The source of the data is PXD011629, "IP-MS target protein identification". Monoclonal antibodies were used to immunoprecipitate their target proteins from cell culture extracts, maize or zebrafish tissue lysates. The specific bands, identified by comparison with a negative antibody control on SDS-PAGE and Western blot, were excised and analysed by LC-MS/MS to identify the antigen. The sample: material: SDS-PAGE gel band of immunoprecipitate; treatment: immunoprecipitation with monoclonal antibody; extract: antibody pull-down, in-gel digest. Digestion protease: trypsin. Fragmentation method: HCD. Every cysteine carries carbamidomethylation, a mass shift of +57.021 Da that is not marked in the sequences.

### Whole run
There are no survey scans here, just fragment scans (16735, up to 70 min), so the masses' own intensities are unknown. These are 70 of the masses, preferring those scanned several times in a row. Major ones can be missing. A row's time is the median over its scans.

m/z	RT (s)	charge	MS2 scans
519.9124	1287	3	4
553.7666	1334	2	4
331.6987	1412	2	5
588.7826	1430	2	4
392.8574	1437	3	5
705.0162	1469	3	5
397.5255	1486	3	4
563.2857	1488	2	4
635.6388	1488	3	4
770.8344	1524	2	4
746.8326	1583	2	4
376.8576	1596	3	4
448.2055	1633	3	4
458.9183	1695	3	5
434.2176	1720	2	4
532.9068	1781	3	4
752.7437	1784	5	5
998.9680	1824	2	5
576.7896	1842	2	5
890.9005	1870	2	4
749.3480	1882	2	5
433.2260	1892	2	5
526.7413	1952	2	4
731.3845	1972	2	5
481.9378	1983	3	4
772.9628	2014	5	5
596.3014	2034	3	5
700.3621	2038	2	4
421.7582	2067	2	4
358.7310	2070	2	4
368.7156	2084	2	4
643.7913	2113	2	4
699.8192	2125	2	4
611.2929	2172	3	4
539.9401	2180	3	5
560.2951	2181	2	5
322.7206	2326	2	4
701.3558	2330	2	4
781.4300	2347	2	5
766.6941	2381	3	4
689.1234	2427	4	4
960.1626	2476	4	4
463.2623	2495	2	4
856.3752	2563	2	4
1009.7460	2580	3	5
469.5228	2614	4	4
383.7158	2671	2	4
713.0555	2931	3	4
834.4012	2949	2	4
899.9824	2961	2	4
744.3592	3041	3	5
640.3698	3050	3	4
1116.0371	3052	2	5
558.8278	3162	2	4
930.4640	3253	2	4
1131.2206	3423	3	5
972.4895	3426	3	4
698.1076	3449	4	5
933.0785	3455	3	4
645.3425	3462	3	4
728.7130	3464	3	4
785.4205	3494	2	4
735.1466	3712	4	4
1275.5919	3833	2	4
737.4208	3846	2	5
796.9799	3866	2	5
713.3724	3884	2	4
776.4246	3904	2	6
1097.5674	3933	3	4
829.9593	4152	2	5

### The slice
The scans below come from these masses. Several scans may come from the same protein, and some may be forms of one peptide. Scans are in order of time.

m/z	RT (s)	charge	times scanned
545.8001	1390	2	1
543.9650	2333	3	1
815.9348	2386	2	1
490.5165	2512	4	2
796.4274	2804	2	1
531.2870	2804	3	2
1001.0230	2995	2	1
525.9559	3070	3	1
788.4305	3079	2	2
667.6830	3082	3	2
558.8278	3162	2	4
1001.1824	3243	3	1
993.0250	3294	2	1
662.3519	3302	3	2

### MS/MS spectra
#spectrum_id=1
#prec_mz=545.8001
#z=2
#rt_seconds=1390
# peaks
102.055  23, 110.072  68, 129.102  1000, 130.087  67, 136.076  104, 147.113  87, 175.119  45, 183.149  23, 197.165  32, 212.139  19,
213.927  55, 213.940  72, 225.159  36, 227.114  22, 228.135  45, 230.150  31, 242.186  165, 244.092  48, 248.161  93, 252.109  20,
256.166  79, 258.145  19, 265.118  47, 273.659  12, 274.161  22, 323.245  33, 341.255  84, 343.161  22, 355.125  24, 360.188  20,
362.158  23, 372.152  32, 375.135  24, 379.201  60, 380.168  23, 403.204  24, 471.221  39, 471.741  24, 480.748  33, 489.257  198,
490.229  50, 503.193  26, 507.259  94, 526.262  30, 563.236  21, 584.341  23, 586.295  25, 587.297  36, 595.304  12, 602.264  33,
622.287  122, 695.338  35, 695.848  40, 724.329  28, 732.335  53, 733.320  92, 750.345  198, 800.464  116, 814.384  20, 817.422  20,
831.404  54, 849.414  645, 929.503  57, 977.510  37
Call: LKVQDQMTK [near certain, 99%]
Protein: Nucleoporin p54 (NUP54, Q7Z3B4, Homo sapiens)
Peak assignments: 147.11: y1, 248.16: y2, 379.20: y3, 507.26: y4, 622.29: y5, 750.35: y6, 849.41: y7, 977.51: y8, 489.26: y8^2, 242.19: b2, 341.26: b3, 584.34: b5, 129.10: y1-H2O, 130.09: y1-NH3, 230.15: y2-H2O, 490.23: y4-NH3, 732.34: y6-H2O, 733.32: y6-NH3, 831.40: y7-H2O, 480.75: y8-NH3^2, 225.16: b2-NH3, 323.25: b3-H2O, 228.14: internal VQ, 244.09: internal QD, 343.16: internal VQD, 372.15: internal QDQ, 375.14: internal DQM, 471.22: internal VQDQ, 503.19: internal QDQM

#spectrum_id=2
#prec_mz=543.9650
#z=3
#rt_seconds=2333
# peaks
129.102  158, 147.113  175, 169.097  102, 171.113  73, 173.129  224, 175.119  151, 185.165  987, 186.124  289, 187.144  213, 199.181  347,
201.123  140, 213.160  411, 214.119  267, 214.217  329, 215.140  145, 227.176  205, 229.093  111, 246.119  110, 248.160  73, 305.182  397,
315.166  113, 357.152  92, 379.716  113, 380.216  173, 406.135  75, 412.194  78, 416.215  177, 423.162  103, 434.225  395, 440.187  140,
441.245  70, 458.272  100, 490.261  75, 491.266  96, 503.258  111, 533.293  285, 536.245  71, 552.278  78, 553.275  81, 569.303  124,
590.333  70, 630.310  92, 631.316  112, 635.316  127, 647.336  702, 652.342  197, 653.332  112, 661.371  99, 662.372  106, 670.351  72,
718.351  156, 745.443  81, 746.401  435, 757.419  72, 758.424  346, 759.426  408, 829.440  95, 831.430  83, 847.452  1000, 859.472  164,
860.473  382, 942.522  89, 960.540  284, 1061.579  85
Call: VLGGNQTLTVNVEGTK [near certain, 99%]
Protein: Nucleoporin p54 (NUP54, Q7Z3B4, Homo sapiens)
Peak assignments: 147.11: y1, 248.16: y2, 305.18: y3, 434.23: y4, 533.29: y5, 647.34: y6, 746.40: y7, 847.45: y8, 960.54: y9, 1061.58: y10, 652.34: y12^2, 213.16: b2, 441.25: b5, 569.30: b6, 670.35: b7, 129.10: y1-H2O, 416.22: y4-H2O, 630.31: y6-NH3, 315.17: y6-H2O^2, 829.44: y8-H2O, 942.52: y9-H2O, 552.28: b6-NH3, 653.33: b7-NH3, 185.17: a2, 171.11: internal LG, 173.13: internal TV-CO, 186.12: internal VN-CO, 187.14: internal TL-CO, 201.12: internal TV, 214.12: internal VN, 215.14: internal TL, 229.09: internal GGN, 357.15: internal GGNQ

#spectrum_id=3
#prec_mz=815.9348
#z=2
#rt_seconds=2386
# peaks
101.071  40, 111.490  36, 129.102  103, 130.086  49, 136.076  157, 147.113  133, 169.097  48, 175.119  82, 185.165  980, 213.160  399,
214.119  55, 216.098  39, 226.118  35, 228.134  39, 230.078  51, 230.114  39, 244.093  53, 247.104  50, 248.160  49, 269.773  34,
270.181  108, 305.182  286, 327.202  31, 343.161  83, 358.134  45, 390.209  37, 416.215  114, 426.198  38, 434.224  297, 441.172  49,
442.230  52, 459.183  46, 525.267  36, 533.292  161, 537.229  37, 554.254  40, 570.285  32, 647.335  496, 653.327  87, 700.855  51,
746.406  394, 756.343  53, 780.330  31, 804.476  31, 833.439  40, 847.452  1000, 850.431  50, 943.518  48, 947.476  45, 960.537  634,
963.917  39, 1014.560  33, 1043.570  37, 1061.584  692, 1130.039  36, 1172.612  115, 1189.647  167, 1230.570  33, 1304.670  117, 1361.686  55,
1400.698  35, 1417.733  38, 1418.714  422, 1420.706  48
Relative to scan 2, the neutral mass is about 0.98 Da heavier. Recurring here: that scan's y3, y4, y5, y6, y7, y8, y9 and y10. Shifted by that mass: that scan's b5 to 442.23, b6 to 570.29.
Call: VLGGN(deam)QTLTVNVEGTK [near certain, 99%]
Protein: Nucleoporin p54 (NUP54, Q7Z3B4, Homo sapiens)
Peak assignments: 147.11: y1, 248.16: y2, 305.18: y3, 434.22: y4, 533.29: y5, 647.34: y6, 746.41: y7, 847.45: y8, 960.54: y9, 1061.58: y10, 1189.65: y11, 1304.67: y12, 1361.69: y13, 1418.71: y14, 213.16: b2, 270.18: b3, 327.20: b4, 442.23: b5, 570.29: b6, 129.10: y1-H2O, 130.09: y1-NH3, 416.22: y4-H2O, 943.52: y9-NH3, 1043.57: y10-H2O, 1172.61: y11-NH3, 1400.70: y14-H2O, 700.86: y14-H2O^2, 653.33: b7-H2O, 185.17: a2, 214.12: internal VN, 216.10: internal N(deam)Q-CO, 228.13: internal LGG, 230.08: internal GGN(deam), 230.11: internal QT, 244.09: internal N(deam)Q, 343.16: internal NVE, 358.13: internal GGN(deam)Q, 101.07: imm(Q)

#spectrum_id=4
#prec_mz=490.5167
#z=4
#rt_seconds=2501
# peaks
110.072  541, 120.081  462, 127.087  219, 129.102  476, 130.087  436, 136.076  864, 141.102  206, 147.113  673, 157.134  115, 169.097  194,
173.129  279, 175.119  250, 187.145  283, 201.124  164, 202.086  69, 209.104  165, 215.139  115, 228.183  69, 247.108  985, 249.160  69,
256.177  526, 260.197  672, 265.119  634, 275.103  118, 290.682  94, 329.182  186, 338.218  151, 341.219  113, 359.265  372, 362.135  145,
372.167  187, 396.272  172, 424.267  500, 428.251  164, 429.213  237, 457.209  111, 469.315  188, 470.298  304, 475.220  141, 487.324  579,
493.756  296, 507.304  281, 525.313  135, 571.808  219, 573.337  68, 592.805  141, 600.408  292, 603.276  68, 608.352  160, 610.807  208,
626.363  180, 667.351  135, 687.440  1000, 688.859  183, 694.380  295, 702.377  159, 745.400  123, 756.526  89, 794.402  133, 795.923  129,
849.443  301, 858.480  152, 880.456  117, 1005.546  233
Call: RVPATTLYAHFEQANIK [near certain, 99%]
Protein: Nucleoporin p54 (NUP54, Q7Z3B4, Homo sapiens)
Peak assignments: 147.11: y1, 260.20: y2, 573.34: y5, 702.38: y6, 849.44: y7, 493.76: y8^2, 610.81: y10^2, 667.35: y11^2, 256.18: b2, 424.27: b4, 525.31: b5, 626.36: b6, 129.10: y1-H2O, 130.09: y1-NH3, 428.25: y4-NH3, 507.30: b5-H2O, 608.35: b6-H2O, 228.18: a2, 396.27: a4, 372.17: internal YAH, 110.07: imm(H), 120.08: imm(F), 136.08: imm(Y)

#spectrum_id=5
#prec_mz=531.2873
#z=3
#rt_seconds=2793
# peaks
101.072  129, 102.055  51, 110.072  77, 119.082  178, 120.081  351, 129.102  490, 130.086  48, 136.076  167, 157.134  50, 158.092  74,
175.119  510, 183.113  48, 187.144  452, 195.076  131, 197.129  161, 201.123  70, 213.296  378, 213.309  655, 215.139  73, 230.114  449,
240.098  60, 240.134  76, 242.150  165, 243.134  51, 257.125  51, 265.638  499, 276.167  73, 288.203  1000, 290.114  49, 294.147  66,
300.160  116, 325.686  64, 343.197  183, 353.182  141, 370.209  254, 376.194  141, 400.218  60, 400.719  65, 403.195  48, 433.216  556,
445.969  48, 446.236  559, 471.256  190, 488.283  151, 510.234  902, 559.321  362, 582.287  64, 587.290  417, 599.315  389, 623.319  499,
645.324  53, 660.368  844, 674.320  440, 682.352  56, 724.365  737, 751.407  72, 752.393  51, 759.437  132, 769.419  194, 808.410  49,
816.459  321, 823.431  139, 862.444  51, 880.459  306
Call: TQLQQLGVTLSM(ox)TR [near certain, 99%]
Protein: Nucleoporin p54 (NUP54, Q7Z3B4, Homo sapiens)
Peak assignments: 175.12: y1, 276.17: y2, 510.23: y4, 623.32: y5, 724.37: y6, 823.43: y7, 880.46: y8, 230.11: b2, 343.20: b3, 471.26: b4, 599.32: b5, 769.42: b7, 158.09: y1-NH3, 446.24: y4-CH4SO, 559.32: y5-CH4SO, 660.37: y6-CH4SO, 759.44: y7-CH4SO, 816.46: y8-CH4SO, 862.44: y8-H2O, 582.29: b5-NH3, 751.41: b7-H2O, 752.39: b7-NH3, 370.21: internal QLQ, 101.07: imm(Q)

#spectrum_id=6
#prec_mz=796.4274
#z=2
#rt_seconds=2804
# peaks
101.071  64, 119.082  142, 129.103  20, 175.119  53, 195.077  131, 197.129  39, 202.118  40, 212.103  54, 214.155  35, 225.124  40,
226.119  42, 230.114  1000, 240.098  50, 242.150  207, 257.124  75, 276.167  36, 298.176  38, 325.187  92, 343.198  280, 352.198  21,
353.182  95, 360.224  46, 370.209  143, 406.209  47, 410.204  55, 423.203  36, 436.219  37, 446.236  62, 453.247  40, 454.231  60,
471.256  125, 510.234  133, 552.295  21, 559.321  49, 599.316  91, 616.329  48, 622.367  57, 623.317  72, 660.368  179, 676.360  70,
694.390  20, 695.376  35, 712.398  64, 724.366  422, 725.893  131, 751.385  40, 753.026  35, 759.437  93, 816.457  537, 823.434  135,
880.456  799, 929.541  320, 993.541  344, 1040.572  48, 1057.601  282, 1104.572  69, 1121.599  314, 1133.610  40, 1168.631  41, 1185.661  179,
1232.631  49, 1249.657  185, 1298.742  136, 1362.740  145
Same neutral mass as scan 5, in a different charge state and at about the same time. Recurring here: scan 5's b5, y1, y2, y4, y5, y6, y7 and y8.
Call: TQLQQLGVTLSM(ox)TR [near certain, 99%]
Protein: Nucleoporin p54 (NUP54, Q7Z3B4, Homo sapiens)
Peak assignments: 175.12: y1, 276.17: y2, 423.20: y3, 510.23: y4, 623.32: y5, 724.37: y6, 823.43: y7, 880.46: y8, 993.54: y9, 1121.60: y10, 1249.66: y11, 1362.74: y12, 230.11: b2, 343.20: b3, 471.26: b4, 599.32: b5, 712.40: b6, 446.24: y4-CH4SO, 559.32: y5-CH4SO, 660.37: y6-CH4SO, 759.44: y7-CH4SO, 816.46: y8-CH4SO, 929.54: y9-CH4SO, 1057.60: y10-CH4SO, 1104.57: y10-NH3, 552.30: y10-H2O^2, 1185.66: y11-CH4SO, 1232.63: y11-NH3, 616.33: y11-H2O^2, 1298.74: y12-CH4SO, 212.10: b2-H2O, 325.19: b3-H2O, 453.25: b4-H2O, 454.23: b4-NH3, 694.39: b6-H2O, 695.38: b6-NH3, 202.12: a2, 214.16: internal QL-CO, 242.15: internal QL, 257.12: internal QQ, 370.21: internal QLQ, 101.07: imm(Q)

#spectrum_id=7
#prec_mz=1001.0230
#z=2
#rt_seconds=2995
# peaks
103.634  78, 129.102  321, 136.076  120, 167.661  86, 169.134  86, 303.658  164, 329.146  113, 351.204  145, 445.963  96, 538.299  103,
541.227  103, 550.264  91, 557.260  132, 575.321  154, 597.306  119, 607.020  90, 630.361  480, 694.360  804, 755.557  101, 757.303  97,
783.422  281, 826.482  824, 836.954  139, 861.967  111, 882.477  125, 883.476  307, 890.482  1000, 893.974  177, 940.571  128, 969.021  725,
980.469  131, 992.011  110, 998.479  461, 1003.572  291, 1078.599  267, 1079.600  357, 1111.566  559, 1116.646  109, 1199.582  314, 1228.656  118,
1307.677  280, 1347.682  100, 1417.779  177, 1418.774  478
Call: VDNPDSEKLIPVPM(ox)VGFK [near certain, 99%]
Protein: Nucleoporin p54 (NUP54, Q7Z3B4, Homo sapiens)
Peak assignments: 351.20: y3, 597.31: y5, 694.36: y6, 890.48: y8, 1003.57: y9, 1116.65: y10, 836.95: y15^2, 893.97: y16^2, 329.15: b3, 541.23: b5, 757.30: b7, 998.48: b9, 1111.57: b10, 1307.68: b12, 129.10: y1-H2O, 630.36: y6-CH4SO, 826.48: y8-CH4SO, 980.47: b9-H2O, 969.02: p-CH4SO^2, 992.01: p-H2O^2, 557.26: internal PDSEK

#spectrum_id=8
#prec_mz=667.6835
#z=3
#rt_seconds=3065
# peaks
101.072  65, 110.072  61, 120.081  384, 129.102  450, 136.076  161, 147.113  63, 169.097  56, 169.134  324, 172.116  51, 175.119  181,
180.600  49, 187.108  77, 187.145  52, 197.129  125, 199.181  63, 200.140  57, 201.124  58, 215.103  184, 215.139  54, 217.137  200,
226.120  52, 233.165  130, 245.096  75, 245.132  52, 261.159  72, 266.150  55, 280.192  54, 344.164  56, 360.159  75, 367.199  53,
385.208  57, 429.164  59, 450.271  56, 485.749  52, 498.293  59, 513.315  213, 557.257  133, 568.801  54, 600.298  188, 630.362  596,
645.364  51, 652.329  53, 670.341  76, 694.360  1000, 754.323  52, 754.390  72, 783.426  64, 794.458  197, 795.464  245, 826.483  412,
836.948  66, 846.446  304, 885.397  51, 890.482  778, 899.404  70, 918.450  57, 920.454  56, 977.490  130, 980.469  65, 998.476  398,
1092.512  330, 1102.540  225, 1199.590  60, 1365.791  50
Same neutral mass as scan 7, at another charge. The peaks in common include scan 7's b9, y6, y8 and y15^2.
Call: VDNPDSEKLIPVPM(ox)VGFK [very likely, 90%]
Protein: Nucleoporin p54 (NUP54, Q7Z3B4, Homo sapiens)
Peak assignments: 147.11: y1, 450.27: y4, 694.36: y6, 890.48: y8, 836.95: y15^2, 215.10: b2, 885.40: b8, 998.48: b9, 129.10: y1-H2O, 630.36: y6-CH4SO, 826.48: y8-CH4SO, 980.47: b9-H2O, 187.11: a2, 344.16: internal VPM(ox), 429.16: internal PDSE, 557.26: internal PDSEK, 670.34: internal PDSEKL, 120.08: imm(F)

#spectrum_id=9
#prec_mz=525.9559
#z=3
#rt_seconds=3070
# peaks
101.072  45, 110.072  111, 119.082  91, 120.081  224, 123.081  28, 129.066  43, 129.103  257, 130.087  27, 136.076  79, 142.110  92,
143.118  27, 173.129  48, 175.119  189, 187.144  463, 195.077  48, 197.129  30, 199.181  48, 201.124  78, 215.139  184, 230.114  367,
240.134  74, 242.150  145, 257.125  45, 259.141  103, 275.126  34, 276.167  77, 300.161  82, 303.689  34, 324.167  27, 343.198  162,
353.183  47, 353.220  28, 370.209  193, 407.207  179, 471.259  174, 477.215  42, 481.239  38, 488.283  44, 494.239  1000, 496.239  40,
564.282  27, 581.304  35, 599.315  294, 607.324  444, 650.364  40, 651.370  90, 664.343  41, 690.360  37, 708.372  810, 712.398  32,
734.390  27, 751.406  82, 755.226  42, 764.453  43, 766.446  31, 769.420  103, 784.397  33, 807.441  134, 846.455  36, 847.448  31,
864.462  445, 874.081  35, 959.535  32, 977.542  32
Compared with scan 5, the neutral mass is about 15.99 Da lighter. The peaks in common include that scan's b2, b3, b4, b5, b7, y1 and y2. Shifted by that mass: that scan's y4 to 494.24, y5 to 607.32, y6 to 708.37, y7 to 807.44, y8 to 864.46.
Call: TQLQQLGVTLSMTR [near certain, 99%]
Protein: Nucleoporin p54 (NUP54, Q7Z3B4, Homo sapiens)
Peak assignments: 175.12: y1, 276.17: y2, 407.21: y3, 494.24: y4, 607.32: y5, 708.37: y6, 807.44: y7, 864.46: y8, 977.54: y9, 230.11: b2, 343.20: b3, 471.26: b4, 599.32: b5, 712.40: b6, 769.42: b7, 259.14: y2-NH3, 477.22: y4-NH3, 690.36: y6-H2O, 846.46: y8-H2O, 959.54: y9-H2O, 581.30: b5-H2O, 751.41: b7-H2O, 173.13: internal VT-CO, 187.14: internal TL-CO, 197.13: internal TL-H2O, 201.12: internal VT, 215.14: internal TL, 242.15: internal QL, 257.13: internal QQ, 370.21: internal QLQ, 101.07: imm(Q)

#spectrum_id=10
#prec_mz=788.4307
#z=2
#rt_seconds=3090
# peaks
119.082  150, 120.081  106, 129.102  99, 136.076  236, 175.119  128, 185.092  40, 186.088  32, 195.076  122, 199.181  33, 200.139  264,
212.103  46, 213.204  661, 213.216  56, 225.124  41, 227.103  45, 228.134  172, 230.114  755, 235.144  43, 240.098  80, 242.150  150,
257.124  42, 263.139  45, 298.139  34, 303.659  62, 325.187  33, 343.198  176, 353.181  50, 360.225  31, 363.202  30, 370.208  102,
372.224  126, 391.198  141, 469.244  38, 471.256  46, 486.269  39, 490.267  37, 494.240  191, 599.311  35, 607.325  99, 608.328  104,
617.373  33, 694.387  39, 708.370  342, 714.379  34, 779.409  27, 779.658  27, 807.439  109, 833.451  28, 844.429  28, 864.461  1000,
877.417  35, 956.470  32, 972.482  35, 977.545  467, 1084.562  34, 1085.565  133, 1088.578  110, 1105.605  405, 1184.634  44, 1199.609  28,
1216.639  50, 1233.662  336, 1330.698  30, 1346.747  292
The same neutral mass as scan 9, at another charge and at about the same time. The peaks in common include scan 9's b5, y1, y4, y5, y6, y7, y8 and y9.
Call: TQLQQLGVTLSMTR [near certain, 99%]
Protein: Nucleoporin p54 (NUP54, Q7Z3B4, Homo sapiens)
Peak assignments: 175.12: y1, 494.24: y4, 607.33: y5, 708.37: y6, 807.44: y7, 864.46: y8, 977.55: y9, 1105.61: y10, 1233.66: y11, 1346.75: y12, 230.11: b2, 343.20: b3, 471.26: b4, 599.31: b5, 1088.58: y10-NH3, 1216.64: y11-NH3, 608.33: y11-H2O^2, 212.10: b2-H2O, 325.19: b3-H2O, 694.39: b6-H2O, 242.15: internal QL, 257.12: internal QQ, 370.21: internal QLQ

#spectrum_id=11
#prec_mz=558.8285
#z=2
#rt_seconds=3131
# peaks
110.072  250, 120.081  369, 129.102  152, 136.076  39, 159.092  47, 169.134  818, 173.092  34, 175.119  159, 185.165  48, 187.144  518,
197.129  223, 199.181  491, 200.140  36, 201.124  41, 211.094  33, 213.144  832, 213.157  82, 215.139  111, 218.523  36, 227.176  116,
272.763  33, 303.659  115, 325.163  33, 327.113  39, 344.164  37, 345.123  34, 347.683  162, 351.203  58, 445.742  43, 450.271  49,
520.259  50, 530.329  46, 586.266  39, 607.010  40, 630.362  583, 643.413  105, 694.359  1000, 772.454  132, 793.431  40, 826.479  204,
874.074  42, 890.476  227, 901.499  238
Relative to scan 8, the neutral mass is about 884.39 Da lighter. Recurring here: that scan's y4, y6 and y8.
Call: LIPVPM(ox)VGFK [near certain, 99%]
Protein: Nucleoporin p54 (NUP54, Q7Z3B4, Homo sapiens)
Peak assignments: 351.20: y3, 450.27: y4, 694.36: y6, 347.68: y6^2, 793.43: y7, 890.48: y8, 445.74: y8^2, 227.18: b2, 129.10: y1-H2O, 630.36: y6-CH4SO, 826.48: y8-CH4SO, 199.18: a2, 344.16: internal VPM(ox), 120.08: imm(F)

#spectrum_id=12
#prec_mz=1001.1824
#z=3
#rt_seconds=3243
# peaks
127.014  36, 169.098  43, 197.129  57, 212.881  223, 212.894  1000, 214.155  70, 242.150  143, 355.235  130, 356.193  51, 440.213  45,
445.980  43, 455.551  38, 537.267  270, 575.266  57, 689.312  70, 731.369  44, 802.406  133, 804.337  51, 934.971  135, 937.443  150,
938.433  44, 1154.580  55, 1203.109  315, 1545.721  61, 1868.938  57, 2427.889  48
Call: QLLQNPPAGVDPIIWEQAKVDNPDSEK [very likely, 90%]
Protein: Nucleoporin p54 (NUP54, Q7Z3B4, Homo sapiens)
Peak assignments: 575.27: y5, 689.31: y6, 804.34: y7, 1545.72: y13, 1868.94: y16, 934.97: y16^2, 1154.58: y21^2, 1203.11: y22^2, 242.15: b2, 355.24: b3, 214.16: a2, 356.19: internal LQN, 440.21: internal PAGVD, 537.27: internal PPAGVD

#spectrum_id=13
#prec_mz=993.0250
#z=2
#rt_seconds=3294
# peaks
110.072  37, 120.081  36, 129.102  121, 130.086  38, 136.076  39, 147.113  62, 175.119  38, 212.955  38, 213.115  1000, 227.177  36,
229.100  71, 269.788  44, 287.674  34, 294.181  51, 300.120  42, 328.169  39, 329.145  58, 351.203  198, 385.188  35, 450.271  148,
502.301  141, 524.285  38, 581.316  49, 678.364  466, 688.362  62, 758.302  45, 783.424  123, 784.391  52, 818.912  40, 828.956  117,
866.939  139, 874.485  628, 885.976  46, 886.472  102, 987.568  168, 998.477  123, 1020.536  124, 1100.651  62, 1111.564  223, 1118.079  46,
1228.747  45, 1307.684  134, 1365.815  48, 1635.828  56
Compared with scan 8, this peptide measures about 15.99 Da lighter. The peaks in common include that scan's b9, y1 and y4. Moved by the same mass, divided by the ion's charge: scan 8's y6 to 678.36, y8 to 874.49, y15^2 to 828.96.
Call: VDNPDSEKLIPVPMVGFK [near certain, 99%]
Protein: Nucleoporin p54 (NUP54, Q7Z3B4, Homo sapiens)
Peak assignments: 147.11: y1, 294.18: y2, 351.20: y3, 450.27: y4, 581.32: y5, 678.36: y6, 874.49: y8, 987.57: y9, 1100.65: y10, 1228.75: y11, 828.96: y15^2, 885.98: y16^2, 329.15: b3, 998.48: b9, 1111.56: b10, 1307.68: b12, 129.10: y1-H2O, 130.09: y1-NH3, 227.18: internal LI, 229.10: internal PM, 300.12: internal PDS, 328.17: internal VPM, 385.19: internal PMVG, 120.08: imm(F)

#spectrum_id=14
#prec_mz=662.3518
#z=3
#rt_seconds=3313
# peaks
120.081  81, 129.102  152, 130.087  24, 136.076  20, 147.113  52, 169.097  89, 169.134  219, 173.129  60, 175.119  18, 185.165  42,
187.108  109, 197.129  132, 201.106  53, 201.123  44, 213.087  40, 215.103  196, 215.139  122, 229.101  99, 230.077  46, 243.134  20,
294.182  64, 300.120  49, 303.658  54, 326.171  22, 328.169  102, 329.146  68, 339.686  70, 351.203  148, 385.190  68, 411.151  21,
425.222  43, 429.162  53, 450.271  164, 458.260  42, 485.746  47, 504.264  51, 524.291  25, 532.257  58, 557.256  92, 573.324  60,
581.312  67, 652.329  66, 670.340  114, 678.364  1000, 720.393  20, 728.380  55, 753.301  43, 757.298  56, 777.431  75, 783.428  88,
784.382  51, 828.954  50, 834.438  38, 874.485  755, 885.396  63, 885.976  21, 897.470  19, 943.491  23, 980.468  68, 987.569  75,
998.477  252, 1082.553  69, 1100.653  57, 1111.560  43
Same neutral mass as scan 13, at another charge and at about the same time. Shared peaks include that scan's y4, y5, y6, y8, y9, y10, y15^2 and y16^2.
Call: VDNPDSEKLIPVPMVGFK [near certain, 99%]
Protein: Nucleoporin p54 (NUP54, Q7Z3B4, Homo sapiens)
Peak assignments: 147.11: y1, 294.18: y2, 351.20: y3, 450.27: y4, 581.31: y5, 678.36: y6, 339.69: y6^2, 777.43: y7, 874.49: y8, 987.57: y9, 1100.65: y10, 828.95: y15^2, 885.98: y16^2, 943.49: y17^2, 215.10: b2, 329.15: b3, 757.30: b7, 885.40: b8, 998.48: b9, 1111.56: b10, 129.10: y1-H2O, 130.09: y1-NH3, 980.47: b9-H2O, 187.11: a2, 169.13: internal PV-CO, 197.13: internal PV, 201.11: internal PM-CO, 213.09: internal PD, 229.10: internal PM, 230.08: internal DN, 300.12: internal PDS, 328.17: internal VPM, 385.19: internal PMVG, 425.22: internal PVPM, 429.16: internal PDSE, 458.26: internal SEKL, 524.29: internal PVPMV, 532.26: internal PMVGF, 557.26: internal PDSEK, 670.34: internal PDSEKL, 120.08: imm(F)

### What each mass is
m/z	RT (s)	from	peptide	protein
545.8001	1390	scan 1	LKVQDQMTK	NUP54
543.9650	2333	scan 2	VLGGNQTLTVNVEGTK	NUP54
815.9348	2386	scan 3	VLGGN(deam)QTLTVNVEGTK	NUP54
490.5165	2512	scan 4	RVPATTLYAHFEQANIK	NUP54
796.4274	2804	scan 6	TQLQQLGVTLSM(ox)TR	NUP54
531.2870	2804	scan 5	TQLQQLGVTLSM(ox)TR	NUP54
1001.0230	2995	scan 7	VDNPDSEKLIPVPM(ox)VGFK	NUP54
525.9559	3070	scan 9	TQLQQLGVTLSMTR	NUP54
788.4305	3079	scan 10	TQLQQLGVTLSMTR	NUP54
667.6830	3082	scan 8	VDNPDSEKLIPVPM(ox)VGFK	NUP54
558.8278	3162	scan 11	LIPVPM(ox)VGFK	NUP54
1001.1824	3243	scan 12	QLLQNPPAGVDPIIWEQAKVDNPDSEK	NUP54
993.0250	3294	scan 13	VDNPDSEKLIPVPMVGFK	NUP54
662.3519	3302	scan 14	VDNPDSEKLIPVPMVGFK	NUP54

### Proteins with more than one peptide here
- Scans 1, 2, 3, 4, 5, 6, 7, 8, 9, 10, 11, 12, 13 and 14: 7 peptides of Nucleoporin p54 (NUP54, Q7Z3B4, Homo sapiens). These scans cover residues 216-231, 255-285, 295-331 and 337-345 of its 507 residues.